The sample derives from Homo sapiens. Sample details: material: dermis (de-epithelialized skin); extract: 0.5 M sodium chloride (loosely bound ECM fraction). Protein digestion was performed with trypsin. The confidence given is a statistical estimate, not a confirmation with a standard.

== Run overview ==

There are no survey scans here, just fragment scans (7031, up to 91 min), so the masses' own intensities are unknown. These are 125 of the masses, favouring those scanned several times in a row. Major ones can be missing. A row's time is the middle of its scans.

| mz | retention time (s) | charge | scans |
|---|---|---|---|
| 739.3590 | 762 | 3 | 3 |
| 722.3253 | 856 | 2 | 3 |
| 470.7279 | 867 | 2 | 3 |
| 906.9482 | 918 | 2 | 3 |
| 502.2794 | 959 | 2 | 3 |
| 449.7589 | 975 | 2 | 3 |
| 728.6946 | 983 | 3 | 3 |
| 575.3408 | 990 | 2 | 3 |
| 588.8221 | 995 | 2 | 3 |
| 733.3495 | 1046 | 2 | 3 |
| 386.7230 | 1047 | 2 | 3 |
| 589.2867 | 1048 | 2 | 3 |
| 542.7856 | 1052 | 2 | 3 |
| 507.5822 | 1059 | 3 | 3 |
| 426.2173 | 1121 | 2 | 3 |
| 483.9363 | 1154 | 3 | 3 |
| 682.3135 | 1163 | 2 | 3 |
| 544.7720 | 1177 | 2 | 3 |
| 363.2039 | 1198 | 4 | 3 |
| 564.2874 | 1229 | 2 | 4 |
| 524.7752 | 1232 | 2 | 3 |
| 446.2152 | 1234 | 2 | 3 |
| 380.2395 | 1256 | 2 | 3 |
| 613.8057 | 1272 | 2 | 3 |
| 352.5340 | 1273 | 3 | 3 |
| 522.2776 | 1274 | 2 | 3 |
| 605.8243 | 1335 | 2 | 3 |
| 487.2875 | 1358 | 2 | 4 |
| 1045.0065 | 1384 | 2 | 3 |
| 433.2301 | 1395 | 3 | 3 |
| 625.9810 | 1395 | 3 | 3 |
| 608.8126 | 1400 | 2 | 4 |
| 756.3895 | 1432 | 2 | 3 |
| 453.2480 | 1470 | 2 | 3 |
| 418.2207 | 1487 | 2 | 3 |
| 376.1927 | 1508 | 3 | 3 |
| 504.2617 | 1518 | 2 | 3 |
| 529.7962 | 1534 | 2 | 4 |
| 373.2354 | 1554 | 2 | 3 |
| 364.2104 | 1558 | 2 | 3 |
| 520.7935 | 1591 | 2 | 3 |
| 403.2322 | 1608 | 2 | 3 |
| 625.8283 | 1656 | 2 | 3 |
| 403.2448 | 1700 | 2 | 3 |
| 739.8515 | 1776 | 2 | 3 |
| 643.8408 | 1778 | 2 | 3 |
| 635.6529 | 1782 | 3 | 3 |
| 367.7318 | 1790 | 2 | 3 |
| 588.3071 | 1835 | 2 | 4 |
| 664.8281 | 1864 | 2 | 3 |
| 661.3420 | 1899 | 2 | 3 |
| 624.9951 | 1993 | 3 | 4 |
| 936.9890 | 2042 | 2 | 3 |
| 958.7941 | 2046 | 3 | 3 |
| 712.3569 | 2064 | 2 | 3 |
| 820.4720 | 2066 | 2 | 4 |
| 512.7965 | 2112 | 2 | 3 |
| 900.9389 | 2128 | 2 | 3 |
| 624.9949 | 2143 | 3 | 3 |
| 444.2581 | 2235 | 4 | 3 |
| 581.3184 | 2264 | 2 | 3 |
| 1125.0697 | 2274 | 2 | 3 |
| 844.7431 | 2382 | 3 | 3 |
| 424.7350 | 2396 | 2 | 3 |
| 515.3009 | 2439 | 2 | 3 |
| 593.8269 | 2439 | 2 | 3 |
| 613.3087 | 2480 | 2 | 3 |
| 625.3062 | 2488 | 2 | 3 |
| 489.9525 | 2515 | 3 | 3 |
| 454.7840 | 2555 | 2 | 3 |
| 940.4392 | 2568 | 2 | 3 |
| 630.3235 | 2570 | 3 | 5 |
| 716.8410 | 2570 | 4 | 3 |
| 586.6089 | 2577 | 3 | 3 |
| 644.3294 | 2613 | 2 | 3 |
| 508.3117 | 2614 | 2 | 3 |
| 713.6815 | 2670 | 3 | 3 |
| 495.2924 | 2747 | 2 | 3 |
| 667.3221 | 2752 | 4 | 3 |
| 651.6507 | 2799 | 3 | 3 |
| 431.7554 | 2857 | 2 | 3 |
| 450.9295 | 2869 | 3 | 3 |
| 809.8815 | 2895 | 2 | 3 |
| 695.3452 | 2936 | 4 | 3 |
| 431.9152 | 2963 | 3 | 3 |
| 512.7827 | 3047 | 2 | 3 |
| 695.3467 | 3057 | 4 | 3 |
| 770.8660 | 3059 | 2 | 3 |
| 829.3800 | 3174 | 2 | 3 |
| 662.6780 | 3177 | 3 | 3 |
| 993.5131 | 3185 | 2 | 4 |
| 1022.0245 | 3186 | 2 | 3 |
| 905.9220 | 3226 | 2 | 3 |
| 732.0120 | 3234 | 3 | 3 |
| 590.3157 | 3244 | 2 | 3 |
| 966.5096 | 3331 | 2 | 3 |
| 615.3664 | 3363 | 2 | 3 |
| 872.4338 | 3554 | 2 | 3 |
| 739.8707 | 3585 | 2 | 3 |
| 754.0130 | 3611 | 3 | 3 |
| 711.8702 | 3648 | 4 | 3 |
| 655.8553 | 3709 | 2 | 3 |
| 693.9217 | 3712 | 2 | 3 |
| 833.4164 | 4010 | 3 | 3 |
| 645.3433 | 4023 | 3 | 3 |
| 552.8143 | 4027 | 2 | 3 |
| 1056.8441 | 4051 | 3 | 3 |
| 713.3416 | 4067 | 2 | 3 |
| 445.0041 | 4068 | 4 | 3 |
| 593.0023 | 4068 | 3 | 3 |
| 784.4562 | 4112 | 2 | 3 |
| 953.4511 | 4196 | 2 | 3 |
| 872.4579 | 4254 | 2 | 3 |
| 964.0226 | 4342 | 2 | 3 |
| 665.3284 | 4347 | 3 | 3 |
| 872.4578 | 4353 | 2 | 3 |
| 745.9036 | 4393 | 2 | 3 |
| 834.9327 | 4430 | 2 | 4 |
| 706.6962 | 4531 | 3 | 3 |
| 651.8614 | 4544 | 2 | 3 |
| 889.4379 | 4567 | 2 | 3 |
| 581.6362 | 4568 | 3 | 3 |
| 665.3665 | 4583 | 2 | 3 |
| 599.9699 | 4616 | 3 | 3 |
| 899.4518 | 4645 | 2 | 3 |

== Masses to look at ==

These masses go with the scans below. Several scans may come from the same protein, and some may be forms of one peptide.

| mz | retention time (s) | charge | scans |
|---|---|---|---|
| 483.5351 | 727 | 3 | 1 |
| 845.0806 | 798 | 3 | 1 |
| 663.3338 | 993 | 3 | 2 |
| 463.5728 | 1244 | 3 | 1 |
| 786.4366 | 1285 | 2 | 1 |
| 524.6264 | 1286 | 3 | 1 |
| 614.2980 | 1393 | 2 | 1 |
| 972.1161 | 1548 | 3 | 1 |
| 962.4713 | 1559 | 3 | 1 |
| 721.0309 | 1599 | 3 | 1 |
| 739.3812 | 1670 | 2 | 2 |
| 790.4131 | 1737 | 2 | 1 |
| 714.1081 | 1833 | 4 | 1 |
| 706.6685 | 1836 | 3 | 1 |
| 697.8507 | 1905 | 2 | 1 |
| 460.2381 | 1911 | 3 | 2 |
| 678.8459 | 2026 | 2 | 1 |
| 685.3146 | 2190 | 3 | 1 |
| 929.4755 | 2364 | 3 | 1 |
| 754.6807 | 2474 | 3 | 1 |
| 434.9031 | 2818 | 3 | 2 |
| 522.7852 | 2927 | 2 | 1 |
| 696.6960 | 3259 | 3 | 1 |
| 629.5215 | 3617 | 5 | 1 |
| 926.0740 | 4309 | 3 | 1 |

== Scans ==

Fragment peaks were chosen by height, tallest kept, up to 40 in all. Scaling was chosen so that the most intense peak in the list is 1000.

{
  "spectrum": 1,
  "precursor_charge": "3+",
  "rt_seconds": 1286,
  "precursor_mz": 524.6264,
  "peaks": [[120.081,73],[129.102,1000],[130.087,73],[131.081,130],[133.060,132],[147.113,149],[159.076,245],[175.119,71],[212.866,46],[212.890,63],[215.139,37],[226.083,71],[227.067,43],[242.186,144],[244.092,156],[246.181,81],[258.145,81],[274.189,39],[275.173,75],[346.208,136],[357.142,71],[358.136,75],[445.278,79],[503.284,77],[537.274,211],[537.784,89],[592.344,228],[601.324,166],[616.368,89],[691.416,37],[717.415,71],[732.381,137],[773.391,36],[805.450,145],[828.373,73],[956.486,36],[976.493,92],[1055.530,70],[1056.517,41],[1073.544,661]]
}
ID: TGVLKPGSDTLQEVK, probability 99%
Identified fragments:
129.102	y1-H2O+
130.087	y1-NH3+
131.081	a2+
147.113	y1+
159.076	b2+
215.139	int(TL)
242.186	int(LK)
246.181	y2+
258.145	b3+
357.142	int(PGSD)
503.284	y4+
537.274	y10++
601.324	y11++
616.368	y5+
717.415	y6+
976.493	y9+
1055.530	y10-H2O+
1056.517	y10-NH3+
1073.544	y10+
Probable co-eluting peptide: DQNVFVAQK (2+), giving b2+ 244.092, y2+ 275.173, y3+ 346.208, b3+ 358.136, y4+ 445.278, y5+ 592.344, y6+ 691.416

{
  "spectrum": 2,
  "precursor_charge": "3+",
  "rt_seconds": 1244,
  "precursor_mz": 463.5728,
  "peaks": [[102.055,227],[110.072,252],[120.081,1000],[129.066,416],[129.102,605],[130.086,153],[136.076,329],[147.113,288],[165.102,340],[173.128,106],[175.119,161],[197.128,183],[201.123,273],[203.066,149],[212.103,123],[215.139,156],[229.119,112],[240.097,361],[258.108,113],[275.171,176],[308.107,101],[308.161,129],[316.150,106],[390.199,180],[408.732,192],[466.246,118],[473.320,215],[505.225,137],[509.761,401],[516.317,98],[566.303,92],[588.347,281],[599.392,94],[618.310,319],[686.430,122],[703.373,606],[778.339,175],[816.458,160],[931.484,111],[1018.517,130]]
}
ID: EQISDIDDAVRK, probability 99%
Identified fragments:
102.055	a1+
129.102	y1-H2O+
130.086	y1-NH3+
147.113	y1+
240.097	b2-H2O+
258.108	b2+
316.150	int(ISD)
408.732	y7++
466.246	y8++
473.320	y4+
509.761	y9++
566.303	y10++
588.347	y5+
703.373	y6+
816.458	y7+
931.484	y8+
1018.517	y9+

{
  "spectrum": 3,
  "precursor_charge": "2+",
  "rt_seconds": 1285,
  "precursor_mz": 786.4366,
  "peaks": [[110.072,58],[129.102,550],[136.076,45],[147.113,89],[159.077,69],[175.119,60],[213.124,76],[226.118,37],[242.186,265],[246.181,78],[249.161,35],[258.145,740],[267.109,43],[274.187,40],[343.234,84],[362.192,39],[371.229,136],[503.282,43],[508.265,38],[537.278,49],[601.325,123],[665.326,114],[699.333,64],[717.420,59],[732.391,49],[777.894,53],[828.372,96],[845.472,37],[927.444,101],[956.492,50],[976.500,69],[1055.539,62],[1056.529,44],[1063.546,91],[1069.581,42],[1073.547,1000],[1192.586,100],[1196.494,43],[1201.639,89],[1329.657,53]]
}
The same neutral mass as scan 1, at another charge and at about the same time. Recurring here: scan 1's y1+, y2+, y4+, y6+, y9+, y10+, y10++ and y11++.
ID: TGVLKPGSDTLQEVK, probability 99%
Identified fragments:
129.102	y1-H2O+
147.113	y1+
159.077	b2+
242.186	int(LK)
246.181	y2+
258.145	b3+
343.234	a4+
371.229	b4+
503.282	y4+
537.278	y10++
601.325	y11++
717.420	y6+
976.500	y9+
1055.539	y10-H2O+
1056.529	y10-NH3+
1069.581	b11+
1073.547	y10+
1201.639	y11+

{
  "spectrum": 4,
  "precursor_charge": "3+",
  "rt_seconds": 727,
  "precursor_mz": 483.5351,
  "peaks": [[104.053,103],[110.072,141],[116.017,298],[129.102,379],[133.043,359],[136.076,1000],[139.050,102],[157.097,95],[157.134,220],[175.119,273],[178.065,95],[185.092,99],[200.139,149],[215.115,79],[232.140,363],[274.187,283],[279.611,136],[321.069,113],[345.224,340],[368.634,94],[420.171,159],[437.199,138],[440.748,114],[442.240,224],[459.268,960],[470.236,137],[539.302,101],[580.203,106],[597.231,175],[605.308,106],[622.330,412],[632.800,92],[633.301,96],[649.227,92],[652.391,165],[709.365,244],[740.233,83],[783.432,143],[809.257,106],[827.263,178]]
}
ID: KMC(cam)C(cam)C(cam)SYNIGR, probability 99%
Identified fragments:
104.053	immonium M
133.043	immonium C(cam)
136.076	immonium Y
175.119	y1+
215.115	y2-NH3+
232.140	y2+
321.069	int(C(cam)C(cam))
345.224	y3+
420.171	b3+
442.240	y4-NH3+
459.268	y4+
580.203	b4+
605.308	y5-NH3+
622.330	y5+
709.365	y6+
740.233	b5+
809.257	b6-H2O+
827.263	b6+

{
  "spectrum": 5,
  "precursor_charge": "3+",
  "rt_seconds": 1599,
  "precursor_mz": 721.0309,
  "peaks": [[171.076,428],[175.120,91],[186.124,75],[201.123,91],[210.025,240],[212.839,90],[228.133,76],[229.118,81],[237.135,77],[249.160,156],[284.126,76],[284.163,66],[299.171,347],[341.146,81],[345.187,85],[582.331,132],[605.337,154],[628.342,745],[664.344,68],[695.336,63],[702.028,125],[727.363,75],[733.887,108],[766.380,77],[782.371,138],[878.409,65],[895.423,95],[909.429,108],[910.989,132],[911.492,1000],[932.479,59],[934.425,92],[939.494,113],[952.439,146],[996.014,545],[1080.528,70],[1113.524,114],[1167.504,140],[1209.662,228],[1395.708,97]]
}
ID: GP(ox)P(ox)GPSGLAGEP(ox)GKP(ox)GIP(ox)GLP(ox)GR, probability 40% or none of these, probability 60%
Identified fragments:
171.076	b2+
175.120	y1+
186.124	int(GK)
284.126	b3+
284.163	int(P(ox)GI)
299.171	int(P(ox)GK)
341.146	b4+
345.187	y3+
605.337	y12++
628.342	y6+
664.344	y21+++
695.336	b8+
702.028	y22+++
733.887	y15++
766.380	b9+
910.989	y19++
911.492	y9+
934.425	b11-H2O+
939.494	y20++
952.439	b11+
996.014	y21++
1209.662	y12+
1395.708	y14+

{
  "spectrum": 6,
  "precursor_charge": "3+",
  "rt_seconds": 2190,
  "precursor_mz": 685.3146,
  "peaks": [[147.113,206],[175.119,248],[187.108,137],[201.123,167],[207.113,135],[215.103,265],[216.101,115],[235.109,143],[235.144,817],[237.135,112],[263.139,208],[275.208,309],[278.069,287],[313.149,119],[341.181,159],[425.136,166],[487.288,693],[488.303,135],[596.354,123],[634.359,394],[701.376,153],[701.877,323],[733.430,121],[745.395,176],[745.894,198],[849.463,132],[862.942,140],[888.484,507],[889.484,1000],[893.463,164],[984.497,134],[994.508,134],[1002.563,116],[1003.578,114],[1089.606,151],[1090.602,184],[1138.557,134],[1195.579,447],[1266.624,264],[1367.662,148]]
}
ID: VYC(cam)N(deam)FTAGGSTC(cam)VFPDKK isolated at M+2, probability 85% or VYC(cam)NFTAGGSTC(cam)VFPDKK isolated at M+3, probability 5%
The extra dalton could be deamidation or an isotope peak.
Identified fragments under the best match:
147.113	y1+
187.108	y3-NH3++
235.144	a2+
263.139	b2+
275.208	y2+
341.181	int(PDK)
487.288	y4+
634.359	y5+
733.430	y6+
893.463	y7+
994.508	y8+
1138.557	y10+
1195.579	y11+
1266.624	y12+
1367.662	y13+

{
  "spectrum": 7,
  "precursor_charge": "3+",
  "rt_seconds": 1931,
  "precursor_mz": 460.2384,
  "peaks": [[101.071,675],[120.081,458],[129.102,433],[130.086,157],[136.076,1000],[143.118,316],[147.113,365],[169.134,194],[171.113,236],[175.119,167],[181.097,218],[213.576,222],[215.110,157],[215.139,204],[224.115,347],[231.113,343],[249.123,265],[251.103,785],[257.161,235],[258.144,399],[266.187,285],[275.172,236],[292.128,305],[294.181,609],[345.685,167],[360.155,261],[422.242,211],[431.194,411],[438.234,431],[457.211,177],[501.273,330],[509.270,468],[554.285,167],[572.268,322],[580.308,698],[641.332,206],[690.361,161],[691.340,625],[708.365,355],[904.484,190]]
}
ID: EFTPPVQAAYQK, probability 99%
Identified fragments:
101.071	immonium Q
120.081	immonium F
129.102	y1-H2O+
130.086	y1-NH3+
136.076	immonium Y
147.113	y1+
249.123	a2+
257.161	y2-H2O+
258.144	y2-NH3+
275.172	y2+
292.128	int(YQ)
294.181	int(PPV)
360.155	b3-H2O+
422.242	int(PPVQ)
438.234	y3+
457.211	b4-H2O+
501.273	y9++
509.270	y4+
572.268	b5+
580.308	y5+
691.340	y6-NH3+
708.365	y6+
904.484	y8+

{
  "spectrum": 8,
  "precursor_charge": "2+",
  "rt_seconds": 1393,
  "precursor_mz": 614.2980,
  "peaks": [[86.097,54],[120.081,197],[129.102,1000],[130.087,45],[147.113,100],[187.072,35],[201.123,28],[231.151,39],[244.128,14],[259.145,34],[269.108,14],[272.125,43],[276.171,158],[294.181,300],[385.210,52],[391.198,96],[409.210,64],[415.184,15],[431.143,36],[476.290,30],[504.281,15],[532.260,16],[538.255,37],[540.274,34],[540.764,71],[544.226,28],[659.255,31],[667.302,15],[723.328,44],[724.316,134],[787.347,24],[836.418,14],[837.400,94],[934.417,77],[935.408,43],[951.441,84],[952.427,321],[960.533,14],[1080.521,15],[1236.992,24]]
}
ID: FKAYPSEEEK, probability 90%
Identified fragments:
120.081	immonium F
129.102	y1-H2O+
130.087	y1-NH3+
147.113	y1+
259.145	b2-NH3+
276.171	b2+
540.764	y9++
935.408	b8-NH3+
1080.521	y9+

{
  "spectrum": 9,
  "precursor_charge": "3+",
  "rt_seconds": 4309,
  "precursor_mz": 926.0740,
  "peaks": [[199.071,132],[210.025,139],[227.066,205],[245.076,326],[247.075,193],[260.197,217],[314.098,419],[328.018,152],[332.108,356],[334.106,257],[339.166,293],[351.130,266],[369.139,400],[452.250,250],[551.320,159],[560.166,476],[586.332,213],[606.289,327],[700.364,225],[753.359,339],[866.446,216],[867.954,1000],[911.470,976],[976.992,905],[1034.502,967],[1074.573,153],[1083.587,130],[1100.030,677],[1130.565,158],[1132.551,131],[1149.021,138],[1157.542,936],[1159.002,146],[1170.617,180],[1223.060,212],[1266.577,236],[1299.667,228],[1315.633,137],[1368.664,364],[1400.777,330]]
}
ID: EDSMDMDMSPLRPQNYLFGC(cam)ELK, probability 99%
Identified fragments:
227.066	b2-H2O+
245.076	b2+
247.075	int(MD)
260.197	y2+
314.098	b3-H2O+
332.108	b3+
334.106	int(DSM)
560.166	b5-H2O+
606.289	y5+
753.359	y6+
866.446	y7+
867.954	y14++
911.470	y15++
976.992	y16++
1034.502	y17++
1100.030	y18++
1149.021	y19-NH3++
1157.542	y19++
1223.060	y20++
1266.577	y21++
1368.664	y11+

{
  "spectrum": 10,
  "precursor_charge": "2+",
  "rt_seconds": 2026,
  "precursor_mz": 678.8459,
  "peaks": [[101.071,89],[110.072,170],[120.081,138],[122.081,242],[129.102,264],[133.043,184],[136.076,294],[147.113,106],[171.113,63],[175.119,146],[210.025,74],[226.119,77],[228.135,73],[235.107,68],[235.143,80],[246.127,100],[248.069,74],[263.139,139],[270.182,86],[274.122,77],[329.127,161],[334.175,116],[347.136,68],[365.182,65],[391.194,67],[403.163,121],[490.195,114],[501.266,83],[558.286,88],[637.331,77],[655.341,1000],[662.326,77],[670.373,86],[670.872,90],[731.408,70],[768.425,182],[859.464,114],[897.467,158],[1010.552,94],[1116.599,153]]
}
ID: VSC(cam)LEIPGPSGP(ox)K, probability 35% or VSC(cam)LEIPGP(ox)SGPK, probability 35% or none of these, probability 30%
The fragments leave the site open.
Identified fragments under the best match:
129.102	y1-H2O+
133.043	immonium C(cam)
147.113	y1+
329.127	b3-H2O+
347.136	b3+
403.163	int(C(cam)LE)
490.195	int(SC(cam)LE)
501.266	y5+
558.286	y6+
637.331	y7-H2O+
655.341	y7+
768.425	y8+
897.467	y9+
1010.552	y10+

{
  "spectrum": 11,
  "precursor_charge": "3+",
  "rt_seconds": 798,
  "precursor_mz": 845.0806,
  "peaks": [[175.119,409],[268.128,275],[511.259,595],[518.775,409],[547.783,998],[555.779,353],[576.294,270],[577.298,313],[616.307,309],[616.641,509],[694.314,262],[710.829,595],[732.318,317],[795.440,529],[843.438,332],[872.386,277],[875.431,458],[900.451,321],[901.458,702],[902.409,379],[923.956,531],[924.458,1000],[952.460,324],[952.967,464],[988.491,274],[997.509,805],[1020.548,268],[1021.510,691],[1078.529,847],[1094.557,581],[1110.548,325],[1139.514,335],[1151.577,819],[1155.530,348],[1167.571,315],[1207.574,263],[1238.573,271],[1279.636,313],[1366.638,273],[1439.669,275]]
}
ID: not identified

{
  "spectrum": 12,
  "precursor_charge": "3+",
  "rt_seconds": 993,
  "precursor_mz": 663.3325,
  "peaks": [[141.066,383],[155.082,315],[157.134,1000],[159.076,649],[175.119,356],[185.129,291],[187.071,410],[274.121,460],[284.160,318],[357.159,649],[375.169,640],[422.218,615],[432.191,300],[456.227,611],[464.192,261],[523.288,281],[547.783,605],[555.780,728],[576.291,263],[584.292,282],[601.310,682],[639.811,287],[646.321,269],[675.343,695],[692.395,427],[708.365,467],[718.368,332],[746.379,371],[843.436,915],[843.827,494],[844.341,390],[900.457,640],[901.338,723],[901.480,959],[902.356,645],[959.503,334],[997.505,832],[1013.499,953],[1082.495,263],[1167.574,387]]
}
ID: GEPGPVGVQGPP(ox)GPAGEEGKR, probability 20% or GEP(ox)GPVGVQGPPGPAGEEGKR, probability 15% or none of these, probability 65%
The fragments leave the site open.
Identified fragments under the best match:
155.082	int(PG)
159.076	a2+
175.119	y1+
187.071	b2+
422.218	y8++
555.780	y11++
584.292	y12++
601.310	y19+++
639.811	y13-NH3++
675.343	y6+
746.379	y7+
843.436	y8+
900.457	y9+
1013.499	y10+
1167.574	y12+

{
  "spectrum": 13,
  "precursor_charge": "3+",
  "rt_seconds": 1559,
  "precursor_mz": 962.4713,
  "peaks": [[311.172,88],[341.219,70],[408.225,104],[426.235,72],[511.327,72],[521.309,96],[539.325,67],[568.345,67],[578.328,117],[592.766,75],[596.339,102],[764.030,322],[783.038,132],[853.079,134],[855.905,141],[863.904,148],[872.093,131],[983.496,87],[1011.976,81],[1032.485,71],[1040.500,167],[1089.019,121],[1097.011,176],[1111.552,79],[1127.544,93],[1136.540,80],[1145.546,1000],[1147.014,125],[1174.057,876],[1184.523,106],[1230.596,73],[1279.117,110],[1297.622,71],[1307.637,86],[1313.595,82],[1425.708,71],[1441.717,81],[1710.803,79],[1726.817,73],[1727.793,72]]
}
ID: GLTGPIGPP(ox)GPAGAP(ox)GDKGESGP(ox)SGPAGPTGAR, probability 10% or GLTGPIGPP(ox)GPAGAP(ox)GDKGESGPSGPAGP(ox)TGAR, probability 10% or GLTGPIGPP(ox)GPAGAP(ox)GDKGESGPSGP(ox)AGPTGAR, probability 10% or none of these, probability 70%
The fragments leave the site open.
Identified fragments under the best match:
311.172	b4-H2O+
408.225	b5-H2O+
426.235	b5+
511.327	a6+
521.309	b6-H2O+
539.325	b6+
568.345	a7+
578.328	b7-H2O+
596.339	b7+
863.904	y19++
872.093	y30+++
983.496	y11+
1011.976	y23++
1040.500	y12+
1097.011	y25++
1127.544	y13+
1136.540	y26-H2O++
1145.546	y26++
1174.057	y27++
1230.596	y28++
1279.117	y29++
1307.637	y30++
1313.595	y15+
1441.717	y16+
1726.817	y19+

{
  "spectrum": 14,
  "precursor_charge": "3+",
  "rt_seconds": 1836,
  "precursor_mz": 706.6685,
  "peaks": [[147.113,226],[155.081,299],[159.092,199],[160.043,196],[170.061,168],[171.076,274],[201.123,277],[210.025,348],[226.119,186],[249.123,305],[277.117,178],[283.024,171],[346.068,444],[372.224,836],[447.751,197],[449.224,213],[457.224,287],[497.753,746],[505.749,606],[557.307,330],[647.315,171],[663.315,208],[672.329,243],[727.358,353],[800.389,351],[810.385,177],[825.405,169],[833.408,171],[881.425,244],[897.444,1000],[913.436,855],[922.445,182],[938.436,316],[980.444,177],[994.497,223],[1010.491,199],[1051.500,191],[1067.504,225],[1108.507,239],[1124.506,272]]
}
ID: GEP(ox)GPPGPAGFAGPP(ox)GADGQPGAK, probability 20% or GEPGPP(ox)GPAGFAGPP(ox)GADGQPGAK, probability 10% or none of these, probability 70%
The fragments leave the site open.
Identified fragments under the best match:
147.113	y1+
155.081	int(GP)
171.076	int(P(ox)G)
201.123	y2-NH3+
226.119	int(QP)
372.224	y4+
457.224	y10++
505.749	y11++
557.307	y6+
663.315	y15-NH3++
672.329	y7+
800.389	y9+
881.425	y20++
913.436	y10+
980.444	b11+
1010.491	y11+
1051.500	b12+
1067.504	y12+
1108.507	b13+

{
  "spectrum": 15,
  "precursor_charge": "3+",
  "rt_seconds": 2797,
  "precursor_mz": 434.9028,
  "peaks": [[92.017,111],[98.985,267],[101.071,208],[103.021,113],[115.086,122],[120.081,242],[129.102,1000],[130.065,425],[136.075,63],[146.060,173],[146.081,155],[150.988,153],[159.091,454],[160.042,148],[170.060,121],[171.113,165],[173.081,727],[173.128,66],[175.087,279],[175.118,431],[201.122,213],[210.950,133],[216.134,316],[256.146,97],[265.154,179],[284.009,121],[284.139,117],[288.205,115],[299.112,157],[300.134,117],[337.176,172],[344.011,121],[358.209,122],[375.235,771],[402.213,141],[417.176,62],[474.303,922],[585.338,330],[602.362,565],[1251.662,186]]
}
ID: SKWP(ox)WQVSLR, probability 40% or SKWPW(ox)QVSLR, probability 35% or none of these, probability 25%
The fragments leave the site open.
Identified fragments under the best match:
101.071	immonium Q
159.091	immonium W
173.128	int(SL-CO)
175.118	y1+
201.122	int(SL)
216.134	b2+
288.205	y2+
300.134	int(WP(ox))
358.209	y3-NH3+
375.235	y3+
402.213	b3+
474.303	y4+
585.338	y5-NH3+
602.362	y5+

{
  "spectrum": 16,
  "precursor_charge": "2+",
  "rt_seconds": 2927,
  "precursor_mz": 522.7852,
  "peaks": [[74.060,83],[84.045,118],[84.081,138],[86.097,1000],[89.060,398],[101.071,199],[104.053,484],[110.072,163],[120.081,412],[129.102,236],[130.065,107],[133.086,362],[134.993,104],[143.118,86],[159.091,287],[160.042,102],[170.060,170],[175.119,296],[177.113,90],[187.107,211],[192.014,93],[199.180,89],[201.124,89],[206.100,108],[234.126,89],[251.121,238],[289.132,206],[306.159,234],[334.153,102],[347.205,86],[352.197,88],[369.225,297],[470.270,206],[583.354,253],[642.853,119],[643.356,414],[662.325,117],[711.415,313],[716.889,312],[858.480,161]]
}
ID: WFQLTPPR, probability 99%
Identified fragments:
74.060	immonium T
84.045	immonium Q-NH3
86.097	immonium L/I
101.071	immonium Q
120.081	immonium F
159.091	immonium W
175.119	y1+
306.159	a2+
334.153	b2+
347.205	y6-H2O++
352.197	y3-NH3+
369.225	y3+
470.270	y4+
583.354	y5+
711.415	y6+
858.480	y7+

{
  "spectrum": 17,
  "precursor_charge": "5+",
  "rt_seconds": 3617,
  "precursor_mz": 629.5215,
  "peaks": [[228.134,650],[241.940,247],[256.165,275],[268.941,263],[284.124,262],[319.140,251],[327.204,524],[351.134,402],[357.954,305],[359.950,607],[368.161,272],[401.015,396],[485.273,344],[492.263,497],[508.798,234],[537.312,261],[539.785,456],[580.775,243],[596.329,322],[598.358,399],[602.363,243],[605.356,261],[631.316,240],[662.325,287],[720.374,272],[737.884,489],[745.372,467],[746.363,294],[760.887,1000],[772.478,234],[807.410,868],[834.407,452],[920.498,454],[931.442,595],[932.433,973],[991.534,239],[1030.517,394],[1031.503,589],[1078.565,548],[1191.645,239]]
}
ID: unidentified

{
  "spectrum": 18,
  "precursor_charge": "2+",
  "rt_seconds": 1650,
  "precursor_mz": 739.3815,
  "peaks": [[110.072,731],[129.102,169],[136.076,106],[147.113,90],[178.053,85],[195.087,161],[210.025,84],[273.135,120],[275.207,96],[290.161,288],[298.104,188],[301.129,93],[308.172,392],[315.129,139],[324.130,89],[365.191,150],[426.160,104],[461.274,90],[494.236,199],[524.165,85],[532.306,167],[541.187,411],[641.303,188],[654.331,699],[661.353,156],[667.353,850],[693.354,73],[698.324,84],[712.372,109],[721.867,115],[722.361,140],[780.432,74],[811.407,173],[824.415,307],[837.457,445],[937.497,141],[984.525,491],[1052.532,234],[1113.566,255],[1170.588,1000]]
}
ID: GLHGEFGLP(ox)GPAGPR, probability 60% or none of these, probability 40%
Identified fragments:
110.072	immonium H
195.087	int(HG)
290.161	b3-H2O+
308.172	b3+
324.130	int(HGE)
365.191	b4+
494.236	b5+
641.303	b6+
654.331	y13++
667.353	y7+
698.324	b7+
780.432	y8+
811.407	b8+
837.457	y9+
984.525	y10+
1113.566	y11+
1170.588	y12+

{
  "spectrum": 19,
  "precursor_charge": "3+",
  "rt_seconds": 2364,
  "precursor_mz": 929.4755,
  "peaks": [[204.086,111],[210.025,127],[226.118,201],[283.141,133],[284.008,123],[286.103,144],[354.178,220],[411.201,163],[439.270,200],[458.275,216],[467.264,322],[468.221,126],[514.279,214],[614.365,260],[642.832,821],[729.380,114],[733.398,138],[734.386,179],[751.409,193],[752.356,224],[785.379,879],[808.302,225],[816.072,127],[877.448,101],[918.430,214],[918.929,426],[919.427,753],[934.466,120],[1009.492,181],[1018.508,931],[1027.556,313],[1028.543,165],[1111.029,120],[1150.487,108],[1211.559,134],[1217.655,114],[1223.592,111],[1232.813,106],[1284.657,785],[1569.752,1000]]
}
ID: GLLGPQGQPGAAGIP(ox)GDP(ox)GSP(ox)GKDGVP(ox)GIR, probability 40% or none of these, probability 60%
Identified fragments:
226.118	int(PQ)
283.141	int(GPQ)
286.103	int(P(ox)GD)
354.178	int(QPGA)
411.201	int(PQGQ)
458.275	y4+
467.264	int(PGAAGI)
514.279	y10++
614.365	y6+
642.832	y13++
729.380	y7+
733.398	b8-H2O+
734.386	b8-NH3+
751.409	b8+
785.379	y16++
1009.492	y22-H2O++
1018.508	y22++
1027.556	y10+
1217.655	b14+
1223.592	y26++
1284.657	y13+
1569.752	y16+

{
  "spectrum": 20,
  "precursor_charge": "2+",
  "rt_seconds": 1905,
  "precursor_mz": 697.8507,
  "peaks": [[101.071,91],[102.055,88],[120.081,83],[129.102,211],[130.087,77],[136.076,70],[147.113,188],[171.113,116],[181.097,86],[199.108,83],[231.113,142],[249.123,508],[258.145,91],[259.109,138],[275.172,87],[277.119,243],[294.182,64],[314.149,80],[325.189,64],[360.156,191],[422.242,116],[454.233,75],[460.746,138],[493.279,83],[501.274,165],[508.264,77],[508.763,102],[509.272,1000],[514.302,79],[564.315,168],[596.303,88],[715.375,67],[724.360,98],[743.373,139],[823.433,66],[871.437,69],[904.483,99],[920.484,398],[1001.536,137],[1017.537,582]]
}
ID: unknown

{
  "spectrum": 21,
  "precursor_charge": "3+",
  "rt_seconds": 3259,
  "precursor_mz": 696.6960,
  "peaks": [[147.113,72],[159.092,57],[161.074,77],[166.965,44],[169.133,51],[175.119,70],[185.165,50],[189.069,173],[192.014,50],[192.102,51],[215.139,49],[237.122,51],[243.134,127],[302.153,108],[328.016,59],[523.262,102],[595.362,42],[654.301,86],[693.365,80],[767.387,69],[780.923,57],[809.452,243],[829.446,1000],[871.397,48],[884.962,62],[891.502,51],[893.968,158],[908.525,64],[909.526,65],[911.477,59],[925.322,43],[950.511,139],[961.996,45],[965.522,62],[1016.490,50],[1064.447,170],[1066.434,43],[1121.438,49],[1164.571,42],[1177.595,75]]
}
ID: GMLEPVQRPDVVLMGAGYR, probability 99%
Identified fragments:
161.074	a2+
175.119	y1+
189.069	b2+
215.139	int(LE-CO)
243.134	int(LE)
302.153	b3+
523.262	y5+
654.301	y6+
693.365	int(PVQRPD)
767.387	y7+
780.923	y14++
829.446	y15++
884.962	y16-H2O++
893.968	y16++
911.477	b8+
950.511	y17++
965.522	y9+
1177.595	y11+

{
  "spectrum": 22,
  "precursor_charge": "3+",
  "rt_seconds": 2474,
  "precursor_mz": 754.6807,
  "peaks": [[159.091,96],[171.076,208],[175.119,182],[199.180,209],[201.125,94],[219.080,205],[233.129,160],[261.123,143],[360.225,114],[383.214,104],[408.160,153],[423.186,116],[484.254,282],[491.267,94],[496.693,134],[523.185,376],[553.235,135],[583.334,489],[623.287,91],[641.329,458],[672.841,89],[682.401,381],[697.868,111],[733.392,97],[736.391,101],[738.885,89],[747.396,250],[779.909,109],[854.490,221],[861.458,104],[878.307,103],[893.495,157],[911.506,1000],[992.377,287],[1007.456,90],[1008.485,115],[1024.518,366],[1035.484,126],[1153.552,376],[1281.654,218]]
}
ID: DMPYM(ox)DPSGNNLGTAVVTAHR, probability 70% or DM(ox)PYMDPSGNNLGTAVVTAHR, probability 15%
The fragments leave the site open.
Identified fragments under the best match:
175.119	y1+
201.125	int(VT)
219.080	a2+
233.129	int(PY-CO)
261.123	int(PY)
383.214	y3+
408.160	int(PYM(ox))
523.185	int(PYM(ox)D)
583.334	y5+
682.401	y6+
738.885	y15-NH3++
747.396	y15++
854.490	y8+
893.495	y9-H2O+
911.506	y9+
1008.485	y19++

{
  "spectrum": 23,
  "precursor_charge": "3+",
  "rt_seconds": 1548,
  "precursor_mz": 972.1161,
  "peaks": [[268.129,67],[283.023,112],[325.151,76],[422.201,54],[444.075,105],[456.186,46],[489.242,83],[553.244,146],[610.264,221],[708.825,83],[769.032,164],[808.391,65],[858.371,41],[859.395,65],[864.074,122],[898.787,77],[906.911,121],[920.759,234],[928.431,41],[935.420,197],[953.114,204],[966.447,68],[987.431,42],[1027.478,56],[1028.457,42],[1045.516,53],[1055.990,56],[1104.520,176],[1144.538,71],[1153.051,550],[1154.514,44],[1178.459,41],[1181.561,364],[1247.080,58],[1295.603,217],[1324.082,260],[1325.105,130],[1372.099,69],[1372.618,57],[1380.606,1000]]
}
ID: GPP(ox)GPMGPPGLAGPP(ox)GESGREGAP(ox)GAEGSP(ox)GR, probability 65% or GP(ox)PGPMGPPGLAGPP(ox)GESGREGAP(ox)GAEGSP(ox)GR, probability 10% or none of these, probability 25%
The fragments leave the site open.
Identified fragments under the best match:
268.129	b3+
325.151	b4+
422.201	b5+
489.242	y5+
553.244	b6+
610.264	b7+
708.825	y15++
858.371	y18++
859.395	y9+
906.911	y19++
920.759	y30+++
935.420	y20++
953.114	y31+++
966.447	precursor-NH3+++
1027.478	y22++
1045.516	b12+
1055.990	y23++
1104.520	y24++
1144.538	y25-NH3++
1153.051	y25++
1181.561	y26++
1247.080	y27++
1295.603	y28++

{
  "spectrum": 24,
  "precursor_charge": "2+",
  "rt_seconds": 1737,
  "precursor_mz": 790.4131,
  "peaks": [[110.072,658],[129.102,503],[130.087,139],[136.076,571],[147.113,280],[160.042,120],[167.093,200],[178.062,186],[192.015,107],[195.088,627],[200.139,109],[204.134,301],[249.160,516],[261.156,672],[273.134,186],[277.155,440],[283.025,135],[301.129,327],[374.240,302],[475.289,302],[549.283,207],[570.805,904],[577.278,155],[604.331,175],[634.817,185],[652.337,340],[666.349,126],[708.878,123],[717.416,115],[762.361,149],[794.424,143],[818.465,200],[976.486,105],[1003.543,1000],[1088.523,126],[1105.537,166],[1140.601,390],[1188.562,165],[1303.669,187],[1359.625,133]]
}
ID: YLYHGQTLETLGGK, probability 99%
Identified fragments:
110.072	immonium H
129.102	y1-H2O+
130.087	y1-NH3+
136.076	immonium Y
147.113	y1+
167.093	int(HG-CO)
195.088	int(HG)
204.134	y2+
249.160	a2+
261.156	y3+
273.134	int(YH-CO)
277.155	b2+
301.129	int(YH)
374.240	y4+
475.289	y5+
549.283	a4+
570.805	y11++
577.278	b4+
604.331	y6+
652.337	y12++
708.878	y13++
717.416	y7+
762.361	b6+
818.465	y8+
976.486	b8+
1003.543	y10+
1105.537	b9+
1140.601	y11+
1188.562	b10-H2O+
1303.669	y12+

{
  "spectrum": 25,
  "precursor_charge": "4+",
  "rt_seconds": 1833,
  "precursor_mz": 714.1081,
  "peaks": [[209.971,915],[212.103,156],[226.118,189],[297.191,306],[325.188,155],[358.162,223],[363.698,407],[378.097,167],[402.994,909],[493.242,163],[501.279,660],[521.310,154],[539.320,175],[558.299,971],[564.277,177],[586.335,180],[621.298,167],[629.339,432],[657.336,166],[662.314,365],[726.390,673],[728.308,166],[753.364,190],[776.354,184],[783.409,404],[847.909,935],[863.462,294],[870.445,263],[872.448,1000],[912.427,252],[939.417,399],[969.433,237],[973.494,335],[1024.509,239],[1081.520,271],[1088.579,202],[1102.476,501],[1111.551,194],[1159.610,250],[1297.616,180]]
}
ID: GLTGPIGPP(ox)GPAGAPGDKGESGPSGPAGPTGAR, probability 35% or none of these, probability 65%
Identified fragments:
226.118	int(GPA)
325.188	int(GPIG)
363.698	y8++
493.242	int(PP(ox)GPAG)
501.279	y5+
521.310	b6-H2O+
539.320	b6+
558.299	y6+
629.339	y7+
726.390	y8+
753.364	y26+++
783.409	y9+
847.909	y19++
863.462	b10+
870.445	y10+
1024.509	y12+
1088.579	b13+
1111.551	y13+
1159.610	b14+
1297.616	y15+

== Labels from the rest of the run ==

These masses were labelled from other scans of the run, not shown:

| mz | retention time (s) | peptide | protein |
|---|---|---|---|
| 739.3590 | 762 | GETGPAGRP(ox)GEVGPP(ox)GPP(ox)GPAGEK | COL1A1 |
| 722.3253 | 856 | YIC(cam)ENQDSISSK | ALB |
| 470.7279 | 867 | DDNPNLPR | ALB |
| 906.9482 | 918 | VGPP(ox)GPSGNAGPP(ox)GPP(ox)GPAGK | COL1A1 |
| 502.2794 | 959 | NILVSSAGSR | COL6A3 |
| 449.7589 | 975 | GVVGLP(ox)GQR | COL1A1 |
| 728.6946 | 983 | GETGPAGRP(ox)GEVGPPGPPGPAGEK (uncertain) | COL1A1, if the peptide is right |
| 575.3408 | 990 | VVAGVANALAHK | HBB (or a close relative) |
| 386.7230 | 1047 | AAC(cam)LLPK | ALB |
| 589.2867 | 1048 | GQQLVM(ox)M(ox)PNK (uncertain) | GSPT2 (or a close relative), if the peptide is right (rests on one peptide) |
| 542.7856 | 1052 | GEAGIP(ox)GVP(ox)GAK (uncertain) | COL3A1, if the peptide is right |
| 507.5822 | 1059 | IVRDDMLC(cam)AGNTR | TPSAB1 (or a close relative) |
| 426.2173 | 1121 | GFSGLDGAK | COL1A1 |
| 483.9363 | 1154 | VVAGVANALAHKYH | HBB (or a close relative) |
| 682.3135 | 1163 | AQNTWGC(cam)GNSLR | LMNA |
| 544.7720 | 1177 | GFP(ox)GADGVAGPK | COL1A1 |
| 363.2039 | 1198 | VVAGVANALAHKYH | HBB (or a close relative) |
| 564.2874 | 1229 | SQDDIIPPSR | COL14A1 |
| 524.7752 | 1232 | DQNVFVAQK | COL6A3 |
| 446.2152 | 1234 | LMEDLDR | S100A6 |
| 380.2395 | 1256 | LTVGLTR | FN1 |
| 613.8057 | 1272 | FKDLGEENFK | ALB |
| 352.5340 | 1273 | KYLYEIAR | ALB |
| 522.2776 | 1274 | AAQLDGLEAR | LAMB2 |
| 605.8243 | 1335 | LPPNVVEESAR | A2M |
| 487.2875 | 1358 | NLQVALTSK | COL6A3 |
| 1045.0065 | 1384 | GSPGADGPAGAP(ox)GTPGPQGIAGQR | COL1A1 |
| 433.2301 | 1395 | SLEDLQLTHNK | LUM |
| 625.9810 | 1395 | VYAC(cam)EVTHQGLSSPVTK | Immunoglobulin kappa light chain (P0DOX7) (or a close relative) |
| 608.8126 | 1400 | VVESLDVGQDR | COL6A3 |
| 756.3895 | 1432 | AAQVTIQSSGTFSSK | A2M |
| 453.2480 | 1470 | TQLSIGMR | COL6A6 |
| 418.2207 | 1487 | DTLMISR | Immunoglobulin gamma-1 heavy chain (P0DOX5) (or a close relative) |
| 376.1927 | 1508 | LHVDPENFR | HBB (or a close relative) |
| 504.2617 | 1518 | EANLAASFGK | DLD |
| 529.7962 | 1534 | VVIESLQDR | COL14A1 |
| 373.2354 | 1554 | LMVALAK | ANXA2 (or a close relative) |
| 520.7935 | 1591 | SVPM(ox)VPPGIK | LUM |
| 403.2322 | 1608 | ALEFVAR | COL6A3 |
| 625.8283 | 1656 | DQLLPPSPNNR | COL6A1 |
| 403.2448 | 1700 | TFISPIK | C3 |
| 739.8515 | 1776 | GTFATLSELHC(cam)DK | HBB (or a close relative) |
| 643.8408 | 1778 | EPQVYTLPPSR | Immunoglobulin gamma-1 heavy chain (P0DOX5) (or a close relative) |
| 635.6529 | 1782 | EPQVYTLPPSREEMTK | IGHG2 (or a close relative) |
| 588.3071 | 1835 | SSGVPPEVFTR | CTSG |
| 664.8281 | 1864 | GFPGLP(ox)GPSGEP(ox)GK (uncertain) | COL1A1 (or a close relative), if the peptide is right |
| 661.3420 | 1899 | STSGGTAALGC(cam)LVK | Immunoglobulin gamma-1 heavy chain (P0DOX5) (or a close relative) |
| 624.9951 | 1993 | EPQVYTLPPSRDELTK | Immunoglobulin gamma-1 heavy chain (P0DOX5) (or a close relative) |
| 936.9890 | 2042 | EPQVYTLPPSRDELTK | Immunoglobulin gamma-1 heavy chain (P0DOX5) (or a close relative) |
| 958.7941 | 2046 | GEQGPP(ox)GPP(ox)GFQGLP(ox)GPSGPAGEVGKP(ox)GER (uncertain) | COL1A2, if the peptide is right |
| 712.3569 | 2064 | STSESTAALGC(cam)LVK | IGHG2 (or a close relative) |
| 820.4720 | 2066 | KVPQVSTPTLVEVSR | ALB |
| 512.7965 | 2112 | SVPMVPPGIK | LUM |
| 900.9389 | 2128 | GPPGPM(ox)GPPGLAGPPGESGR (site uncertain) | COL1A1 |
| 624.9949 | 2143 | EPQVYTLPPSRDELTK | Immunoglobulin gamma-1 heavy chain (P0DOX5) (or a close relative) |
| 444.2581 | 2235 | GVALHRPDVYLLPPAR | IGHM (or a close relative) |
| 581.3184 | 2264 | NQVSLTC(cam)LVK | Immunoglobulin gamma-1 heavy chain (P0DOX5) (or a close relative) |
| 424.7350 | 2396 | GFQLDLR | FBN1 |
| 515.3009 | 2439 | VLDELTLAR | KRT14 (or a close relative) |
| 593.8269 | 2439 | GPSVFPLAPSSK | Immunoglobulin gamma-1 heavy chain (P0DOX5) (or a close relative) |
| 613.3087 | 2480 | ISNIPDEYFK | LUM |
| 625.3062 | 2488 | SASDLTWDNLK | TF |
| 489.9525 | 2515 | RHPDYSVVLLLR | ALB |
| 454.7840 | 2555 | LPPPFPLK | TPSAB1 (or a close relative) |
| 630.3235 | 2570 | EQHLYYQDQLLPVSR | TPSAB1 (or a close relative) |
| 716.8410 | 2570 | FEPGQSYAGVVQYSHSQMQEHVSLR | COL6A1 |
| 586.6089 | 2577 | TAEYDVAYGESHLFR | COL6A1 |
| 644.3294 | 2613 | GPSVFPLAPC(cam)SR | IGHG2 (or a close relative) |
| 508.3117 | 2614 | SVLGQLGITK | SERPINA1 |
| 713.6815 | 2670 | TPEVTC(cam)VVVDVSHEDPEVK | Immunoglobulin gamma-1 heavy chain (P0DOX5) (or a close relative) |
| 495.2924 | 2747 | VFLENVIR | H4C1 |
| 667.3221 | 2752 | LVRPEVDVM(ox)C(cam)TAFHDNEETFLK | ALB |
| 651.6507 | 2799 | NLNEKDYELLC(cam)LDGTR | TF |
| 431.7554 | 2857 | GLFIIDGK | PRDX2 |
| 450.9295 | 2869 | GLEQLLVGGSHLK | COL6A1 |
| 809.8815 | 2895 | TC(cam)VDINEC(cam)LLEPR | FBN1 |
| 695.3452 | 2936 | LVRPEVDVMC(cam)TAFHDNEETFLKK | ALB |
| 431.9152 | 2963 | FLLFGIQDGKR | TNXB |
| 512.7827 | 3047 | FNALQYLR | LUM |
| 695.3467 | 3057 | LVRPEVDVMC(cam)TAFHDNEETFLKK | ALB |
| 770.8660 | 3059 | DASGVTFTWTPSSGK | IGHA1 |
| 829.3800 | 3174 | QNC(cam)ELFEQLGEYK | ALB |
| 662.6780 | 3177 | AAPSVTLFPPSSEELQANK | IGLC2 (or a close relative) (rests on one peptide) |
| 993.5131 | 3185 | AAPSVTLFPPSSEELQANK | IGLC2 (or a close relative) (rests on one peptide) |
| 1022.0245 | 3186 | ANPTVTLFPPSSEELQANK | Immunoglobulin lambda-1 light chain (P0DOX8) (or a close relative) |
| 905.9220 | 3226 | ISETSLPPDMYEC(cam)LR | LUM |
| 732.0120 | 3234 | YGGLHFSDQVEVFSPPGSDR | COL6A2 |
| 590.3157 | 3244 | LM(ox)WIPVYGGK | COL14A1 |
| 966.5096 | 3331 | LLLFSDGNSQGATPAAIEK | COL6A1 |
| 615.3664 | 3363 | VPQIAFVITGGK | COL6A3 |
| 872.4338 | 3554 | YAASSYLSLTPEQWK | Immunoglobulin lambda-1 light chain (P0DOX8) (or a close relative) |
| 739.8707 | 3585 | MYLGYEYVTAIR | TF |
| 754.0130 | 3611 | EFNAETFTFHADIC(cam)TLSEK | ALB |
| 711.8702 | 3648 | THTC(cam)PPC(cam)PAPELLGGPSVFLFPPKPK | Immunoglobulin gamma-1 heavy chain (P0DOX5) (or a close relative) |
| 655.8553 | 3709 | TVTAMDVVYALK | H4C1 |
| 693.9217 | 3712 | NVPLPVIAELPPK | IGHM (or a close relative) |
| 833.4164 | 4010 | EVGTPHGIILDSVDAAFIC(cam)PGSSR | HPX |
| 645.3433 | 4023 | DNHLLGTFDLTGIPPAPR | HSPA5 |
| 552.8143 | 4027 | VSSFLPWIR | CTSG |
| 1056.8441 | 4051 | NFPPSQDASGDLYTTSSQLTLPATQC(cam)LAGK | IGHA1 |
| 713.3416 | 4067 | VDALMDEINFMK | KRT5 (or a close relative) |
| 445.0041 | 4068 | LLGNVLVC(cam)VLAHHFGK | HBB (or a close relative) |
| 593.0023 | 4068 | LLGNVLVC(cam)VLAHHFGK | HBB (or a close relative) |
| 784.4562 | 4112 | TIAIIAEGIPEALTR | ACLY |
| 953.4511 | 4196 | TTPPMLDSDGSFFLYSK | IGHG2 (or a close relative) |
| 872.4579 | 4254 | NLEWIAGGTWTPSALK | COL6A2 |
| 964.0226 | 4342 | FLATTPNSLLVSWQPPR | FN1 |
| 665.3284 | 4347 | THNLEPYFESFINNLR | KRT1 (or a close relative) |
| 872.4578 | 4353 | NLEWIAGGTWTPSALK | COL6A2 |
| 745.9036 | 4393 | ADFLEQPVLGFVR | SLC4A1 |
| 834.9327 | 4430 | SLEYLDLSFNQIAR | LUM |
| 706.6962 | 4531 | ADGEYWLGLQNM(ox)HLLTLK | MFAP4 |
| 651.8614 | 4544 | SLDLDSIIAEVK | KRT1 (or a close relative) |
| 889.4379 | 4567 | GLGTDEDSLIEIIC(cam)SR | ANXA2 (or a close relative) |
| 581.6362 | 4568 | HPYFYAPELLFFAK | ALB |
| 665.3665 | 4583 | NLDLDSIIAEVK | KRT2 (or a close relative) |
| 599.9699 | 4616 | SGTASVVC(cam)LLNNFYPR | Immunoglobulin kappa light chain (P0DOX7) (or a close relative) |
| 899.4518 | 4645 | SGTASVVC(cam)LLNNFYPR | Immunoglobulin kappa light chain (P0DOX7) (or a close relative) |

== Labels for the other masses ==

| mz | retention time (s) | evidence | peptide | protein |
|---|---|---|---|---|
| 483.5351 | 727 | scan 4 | KMC(cam)C(cam)C(cam)SYNIGR | FBN1 |
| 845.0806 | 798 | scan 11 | no label | - |
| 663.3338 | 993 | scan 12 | GEPGPVGVQGPP(ox)GPAGEEGKR (only a guess) | COL1A1, if the peptide is right |
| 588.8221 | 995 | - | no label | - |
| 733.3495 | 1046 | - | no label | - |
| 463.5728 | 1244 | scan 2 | EQISDIDDAVRK | SUB1 |
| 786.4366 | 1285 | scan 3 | TGVLKPGSDTLQEVK | CMA1 |
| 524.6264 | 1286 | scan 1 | TGVLKPGSDTLQEVK | CMA1 |
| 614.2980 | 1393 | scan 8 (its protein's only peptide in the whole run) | FKAYPSEEEK | TGIF2LX (or a close relative) (rests on one peptide) |
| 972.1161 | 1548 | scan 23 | GPP(ox)GPMGPPGLAGPP(ox)GESGREGAP(ox)GAEGSP(ox)GR (uncertain) | COL1A1, if the peptide is right |
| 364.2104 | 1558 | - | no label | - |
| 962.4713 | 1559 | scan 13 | GLTGPIGPP(ox)GPAGAP(ox)GDKGESGP(ox)SGPAGPTGAR (only a guess) | COL1A1, if the peptide is right |
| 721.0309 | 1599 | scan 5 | GP(ox)P(ox)GPSGLAGEP(ox)GKP(ox)GIP(ox)GLP(ox)GR (only a guess) | COL7A1, if the peptide is right |
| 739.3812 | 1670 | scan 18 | GLHGEFGLP(ox)GPAGPR (uncertain) | COL1A2, if the peptide is right |
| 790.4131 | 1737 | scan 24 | YLYHGQTLETLGGK | TGFBI |
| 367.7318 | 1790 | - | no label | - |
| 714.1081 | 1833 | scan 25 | GLTGPIGPP(ox)GPAGAPGDKGESGPSGPAGPTGAR (only a guess) | COL1A1, if the peptide is right |
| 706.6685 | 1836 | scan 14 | GEP(ox)GPPGPAGFAGPP(ox)GADGQPGAK (only a guess) | COL1A1, if the peptide is right |
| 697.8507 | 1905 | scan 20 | no label | - |
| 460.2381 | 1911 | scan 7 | EFTPPVQAAYQK | HBB (or a close relative) |
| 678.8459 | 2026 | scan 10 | VSC(cam)LEIPGPSGP(ox)K (only a guess) | COL6A2, if the peptide is right |
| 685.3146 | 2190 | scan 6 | VYC(cam)N(deam)FTAGGSTC(cam)VFPDKK isolated at M+2 | COL5A1 |
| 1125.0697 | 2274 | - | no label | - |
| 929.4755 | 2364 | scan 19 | GLLGPQGQPGAAGIP(ox)GDP(ox)GSP(ox)GKDGVP(ox)GIR (only a guess) | COL7A1, if the peptide is right |
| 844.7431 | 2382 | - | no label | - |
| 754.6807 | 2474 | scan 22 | DMPYM(ox)DPSGNNLGTAVVTAHR (site uncertain) | COL7A1 |
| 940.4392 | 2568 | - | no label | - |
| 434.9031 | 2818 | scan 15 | SKWP(ox)WQVSLR (only a guess) | TPSAB1 (or a close relative), if the peptide is right |
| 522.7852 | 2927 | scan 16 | WFQLTPPR | ALOX15B |
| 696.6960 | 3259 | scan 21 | GMLEPVQRPDVVLMGAGYR | HSPG2 |
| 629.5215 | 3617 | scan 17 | no label | - |
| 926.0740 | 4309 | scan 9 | EDSMDMDMSPLRPQNYLFGC(cam)ELK | NPM1 |